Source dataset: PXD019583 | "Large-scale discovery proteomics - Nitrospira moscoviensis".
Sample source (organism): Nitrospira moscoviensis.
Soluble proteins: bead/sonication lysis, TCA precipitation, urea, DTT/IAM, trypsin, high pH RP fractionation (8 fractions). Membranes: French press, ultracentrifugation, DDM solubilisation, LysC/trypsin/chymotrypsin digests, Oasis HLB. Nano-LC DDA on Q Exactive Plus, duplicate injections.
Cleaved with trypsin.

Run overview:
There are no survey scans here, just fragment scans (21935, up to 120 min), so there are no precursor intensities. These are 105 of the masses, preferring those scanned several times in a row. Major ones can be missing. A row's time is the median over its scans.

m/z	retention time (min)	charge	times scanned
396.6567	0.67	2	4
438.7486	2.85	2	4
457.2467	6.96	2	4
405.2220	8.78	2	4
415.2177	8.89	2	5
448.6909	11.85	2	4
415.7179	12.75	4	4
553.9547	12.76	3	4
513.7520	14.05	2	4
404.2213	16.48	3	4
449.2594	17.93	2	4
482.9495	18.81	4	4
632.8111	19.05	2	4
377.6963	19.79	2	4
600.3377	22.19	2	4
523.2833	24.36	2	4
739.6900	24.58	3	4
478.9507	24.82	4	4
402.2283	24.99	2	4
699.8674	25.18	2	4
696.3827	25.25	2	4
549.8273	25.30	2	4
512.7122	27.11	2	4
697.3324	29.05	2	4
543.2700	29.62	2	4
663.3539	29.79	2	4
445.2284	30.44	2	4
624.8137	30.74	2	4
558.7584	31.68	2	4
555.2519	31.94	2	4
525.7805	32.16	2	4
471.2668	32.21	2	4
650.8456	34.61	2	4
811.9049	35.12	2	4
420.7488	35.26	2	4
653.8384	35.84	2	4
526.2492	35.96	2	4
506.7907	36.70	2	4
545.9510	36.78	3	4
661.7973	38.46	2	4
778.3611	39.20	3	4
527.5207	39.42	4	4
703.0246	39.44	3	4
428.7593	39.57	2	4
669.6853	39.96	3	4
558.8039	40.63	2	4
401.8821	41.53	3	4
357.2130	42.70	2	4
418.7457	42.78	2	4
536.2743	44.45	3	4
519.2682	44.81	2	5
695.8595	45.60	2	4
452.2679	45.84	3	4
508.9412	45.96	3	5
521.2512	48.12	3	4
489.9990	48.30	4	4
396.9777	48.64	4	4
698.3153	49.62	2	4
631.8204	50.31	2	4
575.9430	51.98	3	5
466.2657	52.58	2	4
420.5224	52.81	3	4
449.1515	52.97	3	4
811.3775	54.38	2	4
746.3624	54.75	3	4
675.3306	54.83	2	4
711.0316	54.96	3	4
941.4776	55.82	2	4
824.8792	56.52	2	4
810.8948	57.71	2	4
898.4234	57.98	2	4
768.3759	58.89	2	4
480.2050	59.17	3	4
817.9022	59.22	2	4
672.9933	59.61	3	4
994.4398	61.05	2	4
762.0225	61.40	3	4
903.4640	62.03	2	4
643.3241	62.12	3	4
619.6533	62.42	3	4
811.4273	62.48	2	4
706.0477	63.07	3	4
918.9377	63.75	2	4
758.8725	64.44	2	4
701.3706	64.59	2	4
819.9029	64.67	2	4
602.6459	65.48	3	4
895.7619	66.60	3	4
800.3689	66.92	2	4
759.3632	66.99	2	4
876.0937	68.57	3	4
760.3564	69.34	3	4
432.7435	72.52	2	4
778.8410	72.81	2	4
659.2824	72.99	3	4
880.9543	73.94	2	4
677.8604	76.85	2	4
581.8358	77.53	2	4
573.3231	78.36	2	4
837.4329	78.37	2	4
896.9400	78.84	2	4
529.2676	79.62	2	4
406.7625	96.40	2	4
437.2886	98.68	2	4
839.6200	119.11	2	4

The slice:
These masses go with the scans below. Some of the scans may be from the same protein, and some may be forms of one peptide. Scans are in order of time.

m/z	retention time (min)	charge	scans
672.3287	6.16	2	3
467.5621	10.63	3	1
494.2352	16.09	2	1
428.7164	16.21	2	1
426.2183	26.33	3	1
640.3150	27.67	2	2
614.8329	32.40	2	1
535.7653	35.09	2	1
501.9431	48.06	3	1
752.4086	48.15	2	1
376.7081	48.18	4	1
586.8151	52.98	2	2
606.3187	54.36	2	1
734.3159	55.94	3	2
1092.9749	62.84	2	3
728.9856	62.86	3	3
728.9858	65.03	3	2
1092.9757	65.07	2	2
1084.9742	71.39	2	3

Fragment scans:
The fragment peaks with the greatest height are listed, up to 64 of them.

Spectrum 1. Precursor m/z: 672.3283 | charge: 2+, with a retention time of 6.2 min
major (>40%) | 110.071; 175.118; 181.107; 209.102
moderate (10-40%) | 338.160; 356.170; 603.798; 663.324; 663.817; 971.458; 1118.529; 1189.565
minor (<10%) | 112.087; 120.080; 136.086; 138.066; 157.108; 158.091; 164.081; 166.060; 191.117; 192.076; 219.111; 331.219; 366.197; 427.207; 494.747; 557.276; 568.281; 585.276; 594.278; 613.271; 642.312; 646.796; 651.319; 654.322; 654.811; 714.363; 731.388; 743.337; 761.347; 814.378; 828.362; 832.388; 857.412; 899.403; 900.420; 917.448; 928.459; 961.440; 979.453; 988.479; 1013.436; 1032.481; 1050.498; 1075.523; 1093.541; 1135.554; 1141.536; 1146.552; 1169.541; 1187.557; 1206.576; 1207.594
Plausible peptides:
#1 HAFAGESQANRR (confidence 99%)
Source protein: Rubrerythrin (rbr, A0A0K2GJA4)
Matched peaks: 110.071 (imm. H), 112.087 (imm. R-NH3), 120.080 (imm. F), 157.108 (y1-H2O), 158.091 (y1-NH3), 175.118 (y1), 181.107 (a2), 191.117 (int AF-CO), 209.102 (b2), 219.111 (int AF), 331.219 (y2), 338.160 (b3-H2O), 356.170 (b3), 366.197 (y6++), 427.207 (b4), 494.747 (y9++), 568.281 (y10++), 585.276 (b11++), 603.798 (y11++), 613.271 (b6), 663.324 (p-H2O++), 663.817 (p-NH3++), 714.363 (y6-NH3), 731.388 (y6), 828.362 (b8), 899.403 (b9), 900.420 (y8-NH3), 917.448 (y8), 971.458 (y9-NH3), 988.479 (y9), 1013.436 (b10), 1118.529 (y10-NH3), 1135.554 (y10), 1169.541 (b11), 1189.565 (y11-NH3)

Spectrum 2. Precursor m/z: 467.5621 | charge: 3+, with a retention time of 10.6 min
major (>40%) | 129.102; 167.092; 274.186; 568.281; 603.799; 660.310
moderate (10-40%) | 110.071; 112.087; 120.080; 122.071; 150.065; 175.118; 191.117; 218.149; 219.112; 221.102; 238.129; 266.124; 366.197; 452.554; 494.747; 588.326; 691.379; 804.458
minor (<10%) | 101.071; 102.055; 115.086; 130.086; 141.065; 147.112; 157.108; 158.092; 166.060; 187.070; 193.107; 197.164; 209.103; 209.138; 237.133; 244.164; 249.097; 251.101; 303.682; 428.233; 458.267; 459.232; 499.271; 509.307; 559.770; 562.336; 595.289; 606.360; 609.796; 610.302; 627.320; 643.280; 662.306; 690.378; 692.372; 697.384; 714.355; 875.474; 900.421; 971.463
Relative to scan 1, this peptide measures about 57.02 Da heavier. The peaks in common include that scan's y1, y6++, y9++, y10++ and y11++. Shifted by that mass: that scan's b2 to 266.124.
Plausible peptides:
#1 H[Carbamidomethyl]AFAGESQANRR (confidence 60%)
#2 [Carbamidomethyl]-HAFAGESQANRR (confidence 30%)
The peaks do not settle the modification site.
Source protein: Rubrerythrin (rbr, A0A0K2GJA4)
Matched peaks for the first candidate: 101.071 (imm. Q), 102.055 (imm. E), 110.071 (imm. H), 112.087 (imm. R-NH3), 120.080 (imm. F), 157.108 (y1-H2O), 158.092 (y1-NH3), 167.092 (a1), 175.118 (y1), 187.070 (int GE), 191.117 (int AF-CO), 219.112 (int AF), 238.129 (a2), 266.124 (b2), 366.197 (y6++), 428.233 (y3-NH3), 459.232 (y8++), 494.747 (y9++), 499.271 (y4-NH3), 559.770 (y10-NH3++), 568.281 (y10++), 595.289 (y11-NH3++), 603.799 (y11++), 714.355 (y6-NH3), 900.421 (y8-NH3), 971.463 (y9-NH3)

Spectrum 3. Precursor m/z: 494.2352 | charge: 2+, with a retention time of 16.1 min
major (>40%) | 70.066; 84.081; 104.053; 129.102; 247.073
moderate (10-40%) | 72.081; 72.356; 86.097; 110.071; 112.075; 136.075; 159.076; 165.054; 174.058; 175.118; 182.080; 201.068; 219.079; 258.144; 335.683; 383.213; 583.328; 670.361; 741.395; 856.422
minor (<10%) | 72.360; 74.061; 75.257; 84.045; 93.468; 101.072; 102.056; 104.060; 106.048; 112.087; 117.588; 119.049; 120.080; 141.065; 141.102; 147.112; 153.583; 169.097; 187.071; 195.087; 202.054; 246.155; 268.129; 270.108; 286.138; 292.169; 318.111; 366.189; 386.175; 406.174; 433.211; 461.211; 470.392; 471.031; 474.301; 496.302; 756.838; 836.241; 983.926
Plausible peptides:
#1 MDASSLHAR (confidence 99%)
Source protein: DHHA1 domain-containing protein (NITMOv2_4288, A0A0K2GI92)
Matched peaks: 86.097 (imm. L/I), 104.053 (imm. M), 110.071 (imm. H), 112.087 (imm. R-NH3), 141.065 (int AS-H2O), 159.076 (int AS), 175.118 (y1), 187.071 (int DA), 219.079 (a2), 246.155 (y2), 247.073 (b2), 292.169 (y5++), 318.111 (b3), 335.683 (y6++), 366.189 (y3-NH3), 383.213 (y3), 496.302 (y4), 583.328 (y5), 670.361 (y6), 741.395 (y7), 856.422 (y8)

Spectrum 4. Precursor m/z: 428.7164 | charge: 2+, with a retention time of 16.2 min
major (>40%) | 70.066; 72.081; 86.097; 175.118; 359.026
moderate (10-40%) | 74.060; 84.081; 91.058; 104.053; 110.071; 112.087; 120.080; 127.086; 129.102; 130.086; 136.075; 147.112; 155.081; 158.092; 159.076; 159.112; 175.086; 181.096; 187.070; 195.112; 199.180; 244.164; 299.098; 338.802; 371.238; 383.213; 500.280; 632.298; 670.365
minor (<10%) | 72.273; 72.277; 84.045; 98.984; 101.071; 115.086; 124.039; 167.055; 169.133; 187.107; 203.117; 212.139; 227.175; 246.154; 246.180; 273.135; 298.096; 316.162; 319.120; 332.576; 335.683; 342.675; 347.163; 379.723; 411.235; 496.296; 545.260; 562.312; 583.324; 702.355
Relative to scan 3, the neutral mass is about 131.04 Da lighter. The peaks in common include scan 3's y1, y2, y3, y4, y5 and y6++. Moved by the same mass: that scan's b3 to 187.070 (b2 here).
Plausible peptides:
#1 DASSLHAR (confidence 99%)
Source protein: DHHA1 domain-containing protein (NITMOv2_4288, A0A0K2GI92)
Matched peaks: 86.097 (imm. L/I), 110.071 (imm. H), 112.087 (imm. R-NH3), 158.092 (y1-NH3), 159.076 (a2), 175.118 (y1), 187.070 (b2), 246.154 (y2), 335.683 (y6++), 383.213 (y3), 496.296 (y4), 583.324 (y5)

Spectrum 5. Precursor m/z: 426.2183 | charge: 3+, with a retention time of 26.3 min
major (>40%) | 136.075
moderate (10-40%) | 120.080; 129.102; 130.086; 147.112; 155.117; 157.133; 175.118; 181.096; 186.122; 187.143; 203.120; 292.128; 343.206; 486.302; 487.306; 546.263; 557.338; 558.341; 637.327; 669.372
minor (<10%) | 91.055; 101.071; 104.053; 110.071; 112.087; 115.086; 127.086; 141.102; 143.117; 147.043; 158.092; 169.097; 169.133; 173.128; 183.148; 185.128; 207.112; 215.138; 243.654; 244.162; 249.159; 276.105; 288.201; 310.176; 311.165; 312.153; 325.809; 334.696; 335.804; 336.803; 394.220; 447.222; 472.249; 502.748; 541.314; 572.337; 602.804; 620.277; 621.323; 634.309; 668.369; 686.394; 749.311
Plausible peptides:
#1 ALSFRNDEPAR with an M+1 precursor (confidence 99%)
Source protein: 3-oxoacyl-[acyl-carrier-protein] synthase 2 (fabF, A0A0K2G906)
Matched peaks: 112.087 (imm. R-NH3), 120.080 (imm. F), 157.133 (a2), 158.092 (y1-NH3), 175.118 (y1), 185.128 (b2), 244.162 (a3), 343.206 (y3), 472.249 (y4), 502.748 (y8++), 546.263 (y9++), 602.804 (y10++)

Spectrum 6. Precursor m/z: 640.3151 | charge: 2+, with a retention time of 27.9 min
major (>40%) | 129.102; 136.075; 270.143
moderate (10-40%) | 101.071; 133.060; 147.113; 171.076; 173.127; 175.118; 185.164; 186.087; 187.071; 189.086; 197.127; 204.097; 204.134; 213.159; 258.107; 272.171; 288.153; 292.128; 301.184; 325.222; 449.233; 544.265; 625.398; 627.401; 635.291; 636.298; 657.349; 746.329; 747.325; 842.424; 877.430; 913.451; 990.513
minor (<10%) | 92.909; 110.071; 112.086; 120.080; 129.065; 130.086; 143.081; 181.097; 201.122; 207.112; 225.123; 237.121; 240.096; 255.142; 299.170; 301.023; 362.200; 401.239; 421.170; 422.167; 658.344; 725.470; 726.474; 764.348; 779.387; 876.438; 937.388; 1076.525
Plausible peptides:
#1 KGESAALGQAYQG (confidence 90%)
Source protein: Pyruvate:ferredoxin oxidoreductase epsilon subunit (porE, A0A0K2G8E5)
Matched peaks: 101.071 (imm. Q), 136.075 (imm. Y), 186.087 (y2-H2O), 187.071 (y2-NH3), 204.097 (y2), 299.170 (int LGQ), 421.170 (y4-NH3), 544.265 (b6), 657.349 (b7), 842.424 (b9), 913.451 (b10), 1076.525 (b11)
Further peaks fit a co-eluting peptide: STVLLQGESGTGK, 2+, precursor 638.84. Ions: 147.113 (y1), 189.086 (b2), 204.134 (y2), 288.153 (b3), 362.200 (y4), 449.233 (y5), 635.291 (y7), 876.438 (y9)

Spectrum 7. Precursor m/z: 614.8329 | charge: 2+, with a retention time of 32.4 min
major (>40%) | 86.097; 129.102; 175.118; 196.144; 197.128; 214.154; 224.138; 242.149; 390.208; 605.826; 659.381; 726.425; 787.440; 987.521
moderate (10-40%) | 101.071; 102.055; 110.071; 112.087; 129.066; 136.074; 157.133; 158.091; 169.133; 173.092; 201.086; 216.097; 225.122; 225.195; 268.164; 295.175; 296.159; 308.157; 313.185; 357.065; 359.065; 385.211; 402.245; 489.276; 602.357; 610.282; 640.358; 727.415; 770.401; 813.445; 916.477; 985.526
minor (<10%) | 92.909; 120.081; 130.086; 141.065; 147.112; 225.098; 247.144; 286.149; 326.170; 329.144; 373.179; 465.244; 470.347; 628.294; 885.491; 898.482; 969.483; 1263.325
Plausible peptides:
#1 QLAEQGLVSQR (confidence 99%)
Source protein: Putative Efflux transporter, membrane fusion protein (NITMOv2_4292, A0A0K2GIH5)
Matched peaks: 86.097 (imm. L/I), 101.071 (a1), 102.055 (imm. E), 112.087 (imm. R-NH3), 158.091 (y1-NH3), 173.092 (int AE-CO), 175.118 (y1), 201.086 (int AE), 214.154 (a2), 216.097 (int SQ), 224.138 (b2-H2O), 225.122 (b2-NH3), 242.149 (b2), 286.149 (y2-NH3), 295.175 (b3-H2O), 296.159 (b3-NH3), 313.185 (b3), 329.144 (int AEQ), 373.179 (y3-NH3), 390.208 (y3), 489.276 (y4), 602.357 (y5), 605.826 (p-H2O++), 610.282 (b6-NH3), 659.381 (y6), 787.440 (y7), 916.477 (y8), 987.521 (y9)

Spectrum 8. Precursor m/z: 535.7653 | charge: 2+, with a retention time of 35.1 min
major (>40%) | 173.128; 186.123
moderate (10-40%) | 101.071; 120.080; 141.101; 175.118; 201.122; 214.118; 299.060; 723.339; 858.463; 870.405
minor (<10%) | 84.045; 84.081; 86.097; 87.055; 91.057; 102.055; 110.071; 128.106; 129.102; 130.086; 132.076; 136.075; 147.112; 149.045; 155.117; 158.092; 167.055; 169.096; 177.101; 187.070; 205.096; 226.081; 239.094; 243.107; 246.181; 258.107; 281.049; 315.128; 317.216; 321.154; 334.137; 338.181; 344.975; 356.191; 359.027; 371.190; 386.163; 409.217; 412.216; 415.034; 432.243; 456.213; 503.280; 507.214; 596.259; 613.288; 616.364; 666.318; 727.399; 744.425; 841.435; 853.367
Plausible peptides:
#1 TVFGEQAYR (confidence 99%)
Source protein: 3-oxoacyl-[acyl-carrier-protein] synthase 2 (fabF, A0A0K2G906)
Matched peaks: 84.045 (imm. E-H2O), 101.071 (imm. Q), 102.055 (imm. E), 120.080 (imm. F), 136.075 (imm. Y), 158.092 (y1-NH3), 173.128 (a2), 175.118 (y1), 177.101 (int FG-CO), 187.070 (int GE), 201.122 (b2), 205.096 (int FG), 258.107 (int EQ), 315.128 (int GEQ), 321.154 (y2-NH3), 334.137 (int FGE), 338.181 (y2), 386.163 (int GEQA), 409.217 (y3), 666.318 (y5), 723.339 (y6), 870.405 (y7)

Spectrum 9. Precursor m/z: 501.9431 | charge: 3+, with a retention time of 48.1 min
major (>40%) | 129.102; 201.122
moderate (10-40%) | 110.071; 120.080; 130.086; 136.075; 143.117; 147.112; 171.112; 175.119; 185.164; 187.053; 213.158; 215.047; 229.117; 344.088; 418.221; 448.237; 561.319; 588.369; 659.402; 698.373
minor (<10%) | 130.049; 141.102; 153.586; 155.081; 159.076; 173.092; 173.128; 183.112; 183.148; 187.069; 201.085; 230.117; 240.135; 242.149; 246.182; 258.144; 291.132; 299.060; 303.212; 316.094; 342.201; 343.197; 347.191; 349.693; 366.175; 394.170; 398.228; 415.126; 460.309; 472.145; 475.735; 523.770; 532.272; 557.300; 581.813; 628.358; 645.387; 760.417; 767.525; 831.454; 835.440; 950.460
Plausible peptides:
#1 DLLVLDHHITAEK (confidence 99%)
Source protein: DHHA1 domain-containing protein (NITMOv2_4288, A0A0K2GI92)
Matched peaks: 110.071 (imm. H), 129.102 (y1-H2O), 130.086 (y1-NH3), 147.112 (y1), 155.081 (int TA-H2O), 173.092 (int TA), 185.164 (int LV-CO), 201.085 (int AE), 201.122 (a2), 213.158 (int LV), 229.117 (b2), 258.144 (y2-H2O), 342.201 (b3), 347.191 (y3), 349.693 (y6++), 366.175 (int LDH), 418.221 (y7++), 448.237 (y4), 475.735 (y8++), 523.770 (y9-NH3++), 532.272 (y9++), 561.319 (y5), 581.813 (y10++), 698.373 (y6), 835.440 (y7), 950.460 (y8)

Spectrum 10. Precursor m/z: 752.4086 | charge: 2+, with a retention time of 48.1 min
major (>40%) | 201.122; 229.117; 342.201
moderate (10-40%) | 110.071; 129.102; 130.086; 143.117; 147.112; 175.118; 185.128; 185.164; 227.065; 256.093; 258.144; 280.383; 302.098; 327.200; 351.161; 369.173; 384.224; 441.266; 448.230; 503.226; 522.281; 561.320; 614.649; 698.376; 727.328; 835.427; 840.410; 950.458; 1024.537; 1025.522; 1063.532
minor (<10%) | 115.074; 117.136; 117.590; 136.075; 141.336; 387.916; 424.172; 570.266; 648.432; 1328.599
The same neutral mass as scan 9, in a different charge state and at about the same time. Recurring here: scan 9's b2, b3, y1, y4, y5, y6, y7 and y8.
Plausible peptides:
#1 DLLVLDHHITAEK (confidence 99%)
Source protein: DHHA1 domain-containing protein (NITMOv2_4288, A0A0K2GI92)
Matched peaks: 110.071 (imm. H), 129.102 (y1-H2O), 130.086 (y1-NH3), 147.112 (y1), 201.122 (a2), 229.117 (b2), 258.144 (y2-H2O), 342.201 (b3), 441.266 (b4), 448.230 (y4), 561.320 (y5), 698.376 (y6), 835.427 (y7), 950.458 (y8), 1063.532 (y9)

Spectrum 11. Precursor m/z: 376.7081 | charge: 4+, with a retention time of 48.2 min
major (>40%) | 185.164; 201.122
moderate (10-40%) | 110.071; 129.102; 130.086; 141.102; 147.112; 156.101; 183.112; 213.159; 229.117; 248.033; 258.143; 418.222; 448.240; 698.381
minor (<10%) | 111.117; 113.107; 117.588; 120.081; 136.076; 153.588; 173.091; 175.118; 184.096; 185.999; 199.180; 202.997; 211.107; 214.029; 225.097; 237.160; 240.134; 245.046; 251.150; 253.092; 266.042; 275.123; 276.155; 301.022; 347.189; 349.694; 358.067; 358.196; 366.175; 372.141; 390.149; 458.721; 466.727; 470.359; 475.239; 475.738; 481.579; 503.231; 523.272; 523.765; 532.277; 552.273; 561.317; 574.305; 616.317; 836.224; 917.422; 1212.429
The same neutral mass as scan 10, at another charge and at about the same time. The peaks in common include scan 10's b2, y1, y4, y5 and y6.
Plausible peptides:
#1 DLLVLDHHITAEK (confidence 99%)
Source protein: DHHA1 domain-containing protein (NITMOv2_4288, A0A0K2GI92)
Matched peaks: 110.071 (imm. H), 129.102 (y1-H2O), 130.086 (y1-NH3), 147.112 (y1), 173.091 (int TA), 185.164 (int LV-CO), 201.122 (a2), 211.107 (b2-H2O), 213.159 (int LV), 225.097 (int DH-CO), 229.117 (b2), 251.150 (int HI), 253.092 (int DH), 258.143 (y2-H2O), 275.123 (int HH), 276.155 (y2), 347.189 (y3), 349.694 (y6++), 366.175 (int LDH), 390.149 (int DHH), 418.222 (y7++), 448.240 (y4), 466.727 (y8-H2O++), 475.738 (y8++), 503.231 (int LDHH), 523.272 (y9-H2O++), 523.765 (y9-NH3++), 532.277 (y9++), 561.317 (y5), 698.381 (y6)

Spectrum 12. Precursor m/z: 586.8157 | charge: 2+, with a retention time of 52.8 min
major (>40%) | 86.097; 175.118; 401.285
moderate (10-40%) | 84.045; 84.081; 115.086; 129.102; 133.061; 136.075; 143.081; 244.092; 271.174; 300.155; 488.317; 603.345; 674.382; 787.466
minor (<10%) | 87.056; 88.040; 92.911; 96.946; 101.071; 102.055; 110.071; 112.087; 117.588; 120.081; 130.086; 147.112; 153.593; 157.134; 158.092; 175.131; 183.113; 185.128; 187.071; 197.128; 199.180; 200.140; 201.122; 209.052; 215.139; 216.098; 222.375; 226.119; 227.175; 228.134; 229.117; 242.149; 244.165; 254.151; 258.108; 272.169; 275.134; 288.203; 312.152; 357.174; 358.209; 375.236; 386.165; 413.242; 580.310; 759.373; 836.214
Plausible peptides:
#1 AADQLADISLR (confidence 99%)
Source protein: Putative Efflux transporter, membrane fusion protein (NITMOv2_4292, A0A0K2GIH5)
Matched peaks: 84.045 (imm. Q-NH3), 86.097 (imm. L/I), 88.040 (imm. D), 101.071 (imm. Q), 112.087 (imm. R-NH3), 115.086 (a2), 143.081 (b2), 157.134 (int LA-CO), 158.092 (y1-NH3), 175.118 (y1), 183.113 (int IS-H2O), 185.128 (int LA), 187.071 (int AD), 201.122 (int IS), 216.098 (int DQ-CO), 229.117 (int DI), 242.149 (int QL), 244.092 (int DQ), 258.108 (b3), 271.174 (y2-NH3), 288.203 (y2), 300.155 (int LAD), 357.174 (int DQL), 358.209 (y3-NH3), 375.236 (y3), 386.165 (b4), 413.242 (int LADI), 488.317 (y4), 603.345 (y5), 674.382 (y6), 787.466 (y7)

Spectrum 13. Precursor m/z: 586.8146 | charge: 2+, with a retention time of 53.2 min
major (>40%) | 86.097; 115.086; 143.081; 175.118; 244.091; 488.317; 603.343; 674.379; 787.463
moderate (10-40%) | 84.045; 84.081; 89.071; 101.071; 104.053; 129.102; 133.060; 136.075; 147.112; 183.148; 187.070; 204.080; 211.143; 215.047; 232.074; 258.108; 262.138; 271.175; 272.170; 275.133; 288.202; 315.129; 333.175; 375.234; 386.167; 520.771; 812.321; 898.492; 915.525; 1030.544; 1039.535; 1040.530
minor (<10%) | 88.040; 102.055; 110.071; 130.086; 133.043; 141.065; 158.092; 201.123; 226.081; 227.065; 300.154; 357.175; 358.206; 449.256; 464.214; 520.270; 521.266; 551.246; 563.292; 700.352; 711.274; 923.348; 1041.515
The same precursor as scan 12 and at about the same time. Recurring here: scan 12's b4, y1, y2, y3, y4, y5, y6 and y7.
Plausible peptides:
#1 AADQLADISLR (confidence 99%)
Source protein: Putative Efflux transporter, membrane fusion protein (NITMOv2_4292, A0A0K2GIH5)
Matched peaks: 84.045 (imm. Q-NH3), 86.097 (imm. L/I), 88.040 (imm. D), 101.071 (imm. Q), 115.086 (a2), 143.081 (b2), 158.092 (y1-NH3), 175.118 (y1), 187.070 (int AD), 201.123 (int IS), 244.091 (int DQ), 258.108 (b3), 271.175 (y2-NH3), 288.202 (y2), 300.154 (int LAD), 315.129 (int ADQ), 357.175 (int DQL), 358.206 (y3-NH3), 375.234 (y3), 386.167 (b4), 449.256 (y8-H2O++), 488.317 (y4), 603.343 (y5), 674.379 (y6), 787.463 (y7), 898.492 (y8-NH3), 915.525 (y8), 1030.544 (y9)

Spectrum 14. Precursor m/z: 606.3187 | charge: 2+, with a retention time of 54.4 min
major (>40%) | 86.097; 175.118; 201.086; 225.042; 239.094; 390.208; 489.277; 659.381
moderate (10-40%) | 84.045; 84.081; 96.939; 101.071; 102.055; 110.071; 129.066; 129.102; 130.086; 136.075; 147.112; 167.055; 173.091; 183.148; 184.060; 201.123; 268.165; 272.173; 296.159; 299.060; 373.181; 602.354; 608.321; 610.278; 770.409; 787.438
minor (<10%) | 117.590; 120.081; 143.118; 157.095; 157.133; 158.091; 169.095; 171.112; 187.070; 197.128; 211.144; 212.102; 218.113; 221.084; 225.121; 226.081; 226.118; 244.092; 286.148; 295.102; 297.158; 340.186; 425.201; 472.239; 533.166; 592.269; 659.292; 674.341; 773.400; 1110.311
Against scan 7, this peptide measures about 17.03 Da lighter. The peaks in common include that scan's y1, y3, y4, y5, y6 and y7. Shifted by that mass: scan 7's b2 to 225.121, b3 to 296.159.
Plausible peptides:
#1 [Gln->pyro-Glu]-QLAEQGLVSQR (confidence 99%)
Source protein: Putative Efflux transporter, membrane fusion protein (NITMOv2_4292, A0A0K2GIH5)
Matched peaks: 84.045 (a1), 86.097 (imm. L/I), 101.071 (imm. Q), 102.055 (imm. E), 143.118 (int GL-CO), 158.091 (y1-NH3), 171.112 (int GL), 173.091 (int AE-CO), 175.118 (y1), 197.128 (a2), 201.086 (int AE), 225.121 (b2), 268.165 (a3), 286.148 (y2-NH3), 296.159 (b3), 373.181 (y3-NH3), 390.208 (y3), 425.201 (b4), 489.277 (y4), 592.269 (b6-H2O), 602.354 (y5), 610.278 (b6), 659.381 (y6), 770.409 (y7-NH3), 787.438 (y7)

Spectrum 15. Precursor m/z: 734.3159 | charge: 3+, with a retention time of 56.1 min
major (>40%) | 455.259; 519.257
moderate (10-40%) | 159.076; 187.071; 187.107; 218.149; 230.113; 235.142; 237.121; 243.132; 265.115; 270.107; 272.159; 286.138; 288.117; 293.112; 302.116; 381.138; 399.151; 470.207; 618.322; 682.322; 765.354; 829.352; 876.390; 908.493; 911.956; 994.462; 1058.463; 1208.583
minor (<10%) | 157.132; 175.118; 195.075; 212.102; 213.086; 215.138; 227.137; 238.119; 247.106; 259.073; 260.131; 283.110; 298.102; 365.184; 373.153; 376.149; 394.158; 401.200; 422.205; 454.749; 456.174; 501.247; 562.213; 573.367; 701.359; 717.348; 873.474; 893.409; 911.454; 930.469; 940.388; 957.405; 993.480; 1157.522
Plausible peptides:
#1 SAIEGETYEYTQM[Oxidation]YPGM[Oxidation]AK (confidence 99%)
Source protein: Rubrerythrin (rbr, A0A0K2GJA4)
Matched peaks: 159.076 (b2), 218.149 (y2), 260.131 (y5++), 270.107 (int GET-H2O), 272.159 (b3), 288.117 (int GET), 302.116 (int PGM[Oxidation]), 365.184 (y3), 373.153 (int PGM[Oxidation]A), 376.149 (int ETY-H2O), 394.158 (int ETY), 401.200 (b4), 422.205 (y4), 455.259 (y5-CH4SO), 456.174 (int YEY), 519.257 (y5), 618.322 (y6-CH4SO), 682.322 (y6), 765.354 (y7-CH4SO), 829.352 (y7), 893.409 (y8-CH4SO), 940.388 (y8-NH3), 957.405 (y8), 994.462 (y9-CH4SO), 1058.463 (y9), 1157.522 (y10-CH4SO)

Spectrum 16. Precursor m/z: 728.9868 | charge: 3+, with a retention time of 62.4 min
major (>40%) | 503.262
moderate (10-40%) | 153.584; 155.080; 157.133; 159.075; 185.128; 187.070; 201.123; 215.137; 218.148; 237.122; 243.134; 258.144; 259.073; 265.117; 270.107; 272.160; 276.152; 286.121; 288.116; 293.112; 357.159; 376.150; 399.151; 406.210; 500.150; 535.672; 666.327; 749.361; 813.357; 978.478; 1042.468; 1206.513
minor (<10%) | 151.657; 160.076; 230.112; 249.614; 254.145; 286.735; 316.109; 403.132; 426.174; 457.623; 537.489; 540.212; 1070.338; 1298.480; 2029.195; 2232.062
Relative to scan 15, this peptide measures about 15.99 Da lighter. The peaks in common include that scan's b2, b3 and y2. Shifted by that mass: that scan's y4 to 406.210, y5 to 503.262, y6 to 666.327, y7 to 813.357, y9 to 1042.468.
Plausible peptides:
#1 SAIEGETYEYTQM[Oxidation]YPGMAK (confidence 90%)
Source protein: Rubrerythrin (rbr, A0A0K2GJA4)
Matched peaks: 159.075 (b2), 160.076 (b2 M+1), 201.123 (y2-NH3), 218.148 (y2), 254.145 (b3-H2O), 270.107 (int GET-H2O), 272.160 (b3), 286.121 (int PGM), 288.116 (int GET), 357.159 (int PGMA), 406.210 (y4), 503.262 (y5), 540.212 (int YTQM[Oxidation]), 666.327 (y6), 749.361 (y7-CH4SO), 813.357 (y7), 1042.468 (y9)

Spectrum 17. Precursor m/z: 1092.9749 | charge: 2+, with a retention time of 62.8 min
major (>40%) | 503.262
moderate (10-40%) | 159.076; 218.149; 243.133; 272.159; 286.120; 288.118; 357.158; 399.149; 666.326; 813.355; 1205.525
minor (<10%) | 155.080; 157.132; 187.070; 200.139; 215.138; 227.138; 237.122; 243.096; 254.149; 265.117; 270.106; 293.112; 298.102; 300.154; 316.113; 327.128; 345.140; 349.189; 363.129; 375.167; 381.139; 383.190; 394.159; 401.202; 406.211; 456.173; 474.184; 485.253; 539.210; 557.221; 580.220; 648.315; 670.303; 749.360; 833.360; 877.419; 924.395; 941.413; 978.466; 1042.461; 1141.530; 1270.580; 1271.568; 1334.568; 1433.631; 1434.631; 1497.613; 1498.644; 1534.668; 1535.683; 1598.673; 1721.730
Same neutral mass as scan 16, at another charge and at about the same time. Recurring here: scan 16's b2, b3, y2, y4, y5, y6, y7 and y9.
Plausible peptides:
#1 SAIEGETYEYTQM[Oxidation]YPGMAK (confidence 99%)
Source protein: Rubrerythrin (rbr, A0A0K2GJA4)
Matched peaks: 155.080 (int PG), 159.076 (b2), 187.070 (int EG), 200.139 (y2-H2O), 215.138 (int IE-CO), 218.149 (y2), 237.122 (int TY-CO), 243.133 (int IE), 254.149 (b3-H2O), 265.117 (int TY), 270.106 (int GET-H2O), 272.159 (b3), 286.120 (int PGM), 288.118 (int GET), 293.112 (int YE), 298.102 (int EGE-H2O), 300.154 (int IEG), 316.113 (int EGE), 349.189 (y3), 357.158 (int PGMA), 383.190 (b4-H2O), 394.159 (int ETY), 401.202 (b4), 406.211 (y4), 456.173 (int YEY), 503.262 (y5), 557.221 (int TYEY), 666.326 (y6), 670.303 (b7-H2O), 749.360 (y7-CH4SO), 813.355 (y7), 833.360 (b8-H2O), 877.419 (y8-CH4SO), 924.395 (y8-NH3), 941.413 (y8), 978.466 (y9-CH4SO), 1042.461 (y9), 1141.530 (y10-CH4SO), 1205.525 (y10), 1334.568 (y11), 1433.631 (y12-CH4SO), 1434.631 (y12-CH4SO M+1), 1497.613 (y12), 1598.673 (y13)

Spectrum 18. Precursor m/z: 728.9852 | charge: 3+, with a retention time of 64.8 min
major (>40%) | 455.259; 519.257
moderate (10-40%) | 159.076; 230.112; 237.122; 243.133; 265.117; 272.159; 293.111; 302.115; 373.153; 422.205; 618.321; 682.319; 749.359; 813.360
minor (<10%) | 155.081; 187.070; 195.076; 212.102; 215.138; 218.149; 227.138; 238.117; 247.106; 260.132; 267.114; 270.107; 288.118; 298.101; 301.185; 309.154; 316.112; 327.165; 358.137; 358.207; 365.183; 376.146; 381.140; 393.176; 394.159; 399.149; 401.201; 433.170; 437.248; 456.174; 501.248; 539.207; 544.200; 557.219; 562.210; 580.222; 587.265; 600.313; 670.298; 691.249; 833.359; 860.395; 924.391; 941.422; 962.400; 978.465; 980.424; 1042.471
The same neutral mass as scan 17, in a different charge state, but 2 min later. A modification may sit on another residue here, which would move the fragments between the two sites. Recurring here: scan 17's b2, b3, b4, y2, y7, y8 and y9.
Plausible peptides:
#1 SAIEGETYEYTQMYPGM[Oxidation]AK (confidence 99%)
Source protein: Rubrerythrin (rbr, A0A0K2GJA4)
Matched peaks: 155.081 (int PG), 159.076 (b2), 187.070 (int EG), 212.102 (int TQ-H2O), 215.138 (int IE-CO), 218.149 (y2), 230.112 (int TQ), 237.122 (int TY-CO), 243.133 (int IE), 247.106 (int TY-H2O), 260.132 (y5++), 265.117 (int TY), 270.107 (int GET-H2O), 272.159 (b3), 288.118 (int GET), 293.111 (int YE), 298.101 (int EGE-H2O), 301.185 (y3-CH4SO), 302.115 (int PGM[Oxidation]), 316.112 (int EGE), 358.207 (y4-CH4SO), 365.183 (y3), 373.153 (int PGM[Oxidation]A), 376.146 (int ETY-H2O), 393.176 (int YTQ), 394.159 (int ETY), 401.201 (b4), 422.205 (y4), 455.259 (y5-CH4SO), 456.174 (int YEY), 519.257 (y5), 557.219 (int TYEY), 587.265 (b6), 618.321 (y6-CH4SO), 670.298 (b7-H2O), 682.319 (y6), 749.359 (y7-CH4SO), 813.360 (y7), 833.359 (b8-H2O), 924.391 (y8-NH3), 941.422 (y8), 962.400 (b9-H2O), 978.465 (y9-CH4SO), 980.424 (b9), 1042.471 (y9)

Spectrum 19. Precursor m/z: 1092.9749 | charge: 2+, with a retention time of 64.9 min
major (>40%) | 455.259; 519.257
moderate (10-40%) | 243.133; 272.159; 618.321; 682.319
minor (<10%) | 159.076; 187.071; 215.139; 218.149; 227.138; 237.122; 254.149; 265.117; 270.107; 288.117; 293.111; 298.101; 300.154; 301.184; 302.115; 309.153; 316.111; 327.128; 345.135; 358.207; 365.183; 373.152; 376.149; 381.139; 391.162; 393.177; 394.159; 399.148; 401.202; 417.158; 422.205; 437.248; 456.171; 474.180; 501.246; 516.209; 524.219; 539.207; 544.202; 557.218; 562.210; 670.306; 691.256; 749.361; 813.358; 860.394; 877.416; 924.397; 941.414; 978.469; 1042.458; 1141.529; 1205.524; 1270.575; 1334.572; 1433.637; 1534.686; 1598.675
The same precursor as scan 17, but 2 min later. A modification may sit on another residue here, which would move the fragments between the two sites. Shared peaks include scan 17's b4, y2, y7, y8, y9, y10, y11 and y13.
Plausible peptides:
#1 SAIEGETYEYTQMYPGM[Oxidation]AK (confidence 99%)
Source protein: Rubrerythrin (rbr, A0A0K2GJA4)
Matched peaks: 159.076 (b2), 187.071 (int EG), 215.139 (int IE-CO), 218.149 (y2), 237.122 (int TY-CO), 243.133 (int IE), 254.149 (b3-H2O), 265.117 (int TY), 270.107 (int GET-H2O), 272.159 (b3), 288.117 (int GET), 293.111 (int YE), 298.101 (int EGE-H2O), 300.154 (int IEG), 301.184 (y3-CH4SO), 302.115 (int PGM[Oxidation]), 316.111 (int EGE), 358.207 (y4-CH4SO), 365.183 (y3), 373.152 (int PGM[Oxidation]A), 376.149 (int ETY-H2O), 393.177 (int YTQ), 394.159 (int ETY), 401.202 (b4), 417.158 (int EGET), 422.205 (y4), 455.259 (y5-CH4SO), 456.171 (int YEY), 519.257 (y5), 557.218 (int TYEY), 618.321 (y6-CH4SO), 670.306 (b7-H2O), 682.319 (y6), 749.361 (y7-CH4SO), 813.358 (y7), 877.416 (y8-CH4SO), 924.397 (y8-NH3), 941.414 (y8), 978.469 (y9-CH4SO), 1042.458 (y9), 1141.529 (y10-CH4SO), 1205.524 (y10), 1270.575 (y11-CH4SO), 1334.572 (y11), 1433.637 (y12-CH4SO), 1534.686 (y13-CH4SO), 1598.675 (y13)

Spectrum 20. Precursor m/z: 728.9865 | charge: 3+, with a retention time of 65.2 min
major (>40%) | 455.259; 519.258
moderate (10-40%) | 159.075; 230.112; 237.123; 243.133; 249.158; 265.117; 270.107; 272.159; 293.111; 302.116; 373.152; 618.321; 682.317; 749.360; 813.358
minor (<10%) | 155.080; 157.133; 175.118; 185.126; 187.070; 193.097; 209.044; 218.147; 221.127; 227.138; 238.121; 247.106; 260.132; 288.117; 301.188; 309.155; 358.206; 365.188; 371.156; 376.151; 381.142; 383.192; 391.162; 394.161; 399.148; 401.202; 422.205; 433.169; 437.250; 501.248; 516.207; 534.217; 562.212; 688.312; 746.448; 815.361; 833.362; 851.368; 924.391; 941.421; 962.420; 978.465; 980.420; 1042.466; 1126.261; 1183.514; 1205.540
The same precursor as scan 16, but 3 min later. A modification may sit on another residue here, which would move the fragments between the two sites. The peaks in common include that scan's b2, b3, y2, y7 and y9.
Plausible peptides:
#1 SAIEGETYEYTQMYPGM[Oxidation]AK (confidence 99%)
Source protein: Rubrerythrin (rbr, A0A0K2GJA4)
Matched peaks: 159.075 (b2), 218.147 (y2), 260.132 (y5++), 270.107 (int GET-H2O), 272.159 (b3), 288.117 (int GET), 301.188 (y3-CH4SO), 302.116 (int PGM[Oxidation]), 358.206 (y4-CH4SO), 365.188 (y3), 373.152 (int PGM[Oxidation]A), 376.151 (int ETY-H2O), 383.192 (b4-H2O), 394.161 (int ETY), 401.202 (b4), 422.205 (y4), 455.259 (y5-CH4SO), 519.258 (y5), 618.321 (y6-CH4SO), 682.317 (y6), 688.312 (b7), 749.360 (y7-CH4SO), 813.358 (y7), 833.362 (b8-H2O), 851.368 (b8), 924.391 (y8-NH3), 941.421 (y8), 962.420 (b9-H2O), 978.465 (y9-CH4SO), 980.420 (b9), 1042.466 (y9), 1205.540 (y10)

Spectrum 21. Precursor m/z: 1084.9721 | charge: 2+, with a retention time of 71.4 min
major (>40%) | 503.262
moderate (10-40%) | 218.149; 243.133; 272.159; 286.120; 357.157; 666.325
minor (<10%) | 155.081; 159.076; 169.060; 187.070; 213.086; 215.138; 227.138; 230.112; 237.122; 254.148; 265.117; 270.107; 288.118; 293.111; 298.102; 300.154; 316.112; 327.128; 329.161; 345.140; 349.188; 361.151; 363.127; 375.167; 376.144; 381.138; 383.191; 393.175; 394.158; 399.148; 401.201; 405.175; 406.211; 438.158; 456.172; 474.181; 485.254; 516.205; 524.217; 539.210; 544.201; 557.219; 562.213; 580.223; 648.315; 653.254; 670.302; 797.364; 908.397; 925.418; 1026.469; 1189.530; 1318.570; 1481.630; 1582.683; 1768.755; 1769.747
Relative to scan 18, the neutral mass is about 16.00 Da lighter. Shared peaks include scan 18's b2, b3, b4 and y2. Moved by the same mass: that scan's y3 to 349.188, y4 to 406.211, y5 to 503.262, y6 to 666.325, y7 to 797.364.
Plausible peptides:
#1 SAIEGETYEYTQMYPGMAK (confidence 99%)
Source protein: Rubrerythrin (rbr, A0A0K2GJA4)
Matched peaks: 155.081 (int PG), 159.076 (b2), 169.060 (int EG-H2O), 187.070 (int EG), 215.138 (int IE-CO), 218.149 (y2), 230.112 (int TQ), 237.122 (int TY-CO), 243.133 (int IE), 254.148 (b3-H2O), 265.117 (int TY), 270.107 (int GET-H2O), 272.159 (b3), 286.120 (int PGM), 288.118 (int GET), 293.111 (int YE), 298.102 (int EGE-H2O), 300.154 (int IEG), 316.112 (int EGE), 349.188 (y3), 357.157 (int PGMA), 361.151 (int TQM), 375.167 (int YTQ-H2O), 383.191 (b4-H2O), 393.175 (int YTQ), 394.158 (int ETY), 401.201 (b4), 406.211 (y4), 456.172 (int YEY), 503.262 (y5), 524.217 (int YTQM), 557.219 (int TYEY), 666.325 (y6), 670.302 (b7-H2O), 797.364 (y7), 908.397 (y8-NH3), 925.418 (y8), 1026.469 (y9), 1189.530 (y10), 1318.570 (y11), 1481.630 (y12), 1582.683 (y13), 1768.755 (y15), 1769.747 (y15 M+1)

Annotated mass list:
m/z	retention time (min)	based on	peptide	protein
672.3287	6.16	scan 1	HAFAGESQANRR	rbr
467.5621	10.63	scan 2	H[Carbamidomethyl]AFAGESQANRR (site uncertain)	rbr
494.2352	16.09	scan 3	MDASSLHAR	DHHA1 domain-containing protein (A0A0K2GI92)
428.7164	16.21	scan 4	DASSLHAR	DHHA1 domain-containing protein (A0A0K2GI92)
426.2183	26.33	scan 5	ALSFRNDEPAR with an M+1 precursor	fabF
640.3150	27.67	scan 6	KGESAALGQAYQG	porE
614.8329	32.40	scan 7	QLAEQGLVSQR	Putative Efflux transporter, membrane fusion protein (A0A0K2GIH5)
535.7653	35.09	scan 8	TVFGEQAYR	fabF
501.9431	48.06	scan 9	DLLVLDHHITAEK	DHHA1 domain-containing protein (A0A0K2GI92)
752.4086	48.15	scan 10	DLLVLDHHITAEK	DHHA1 domain-containing protein (A0A0K2GI92)
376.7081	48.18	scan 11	DLLVLDHHITAEK	DHHA1 domain-containing protein (A0A0K2GI92)
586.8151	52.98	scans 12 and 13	AADQLADISLR	Putative Efflux transporter, membrane fusion protein (A0A0K2GIH5)
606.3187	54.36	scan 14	[Gln->pyro-Glu]-QLAEQGLVSQR	Putative Efflux transporter, membrane fusion protein (A0A0K2GIH5)
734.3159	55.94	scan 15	SAIEGETYEYTQM[Oxidation]YPGM[Oxidation]AK	rbr
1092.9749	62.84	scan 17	SAIEGETYEYTQM[Oxidation]YPGMAK	rbr
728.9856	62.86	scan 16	SAIEGETYEYTQM[Oxidation]YPGMAK	rbr
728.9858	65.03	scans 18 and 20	SAIEGETYEYTQMYPGM[Oxidation]AK	rbr
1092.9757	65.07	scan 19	SAIEGETYEYTQMYPGM[Oxidation]AK	rbr
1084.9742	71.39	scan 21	SAIEGETYEYTQMYPGMAK	rbr

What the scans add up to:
- Scans 1, 2, 15, 16, 17, 18, 19, 20 and 21: 2 peptides of Rubrerythrin (rbr, A0A0K2GJA4). These scans cover residues 16-27 and 86-104 of its 141 residues.
- Scans 3, 4, 9, 10 and 11: 3 peptides of DHHA1 domain-containing protein (NITMOv2_4288, A0A0K2GI92). These scans cover residues 1-9 and 82-94 of its 291 residues.
- Scans 5 and 8: 2 peptides of 3-oxoacyl-[acyl-carrier-protein] synthase 2 (fabF, A0A0K2G906). These scans cover residues 211-221 and 323-331 of its 416 residues.
- Scans 7, 12, 13 and 14: 2 peptides of Putative Efflux transporter, membrane fusion protein (NITMOv2_4292, A0A0K2GIH5). These scans cover residues 213-223 and 288-298 of its 478 residues.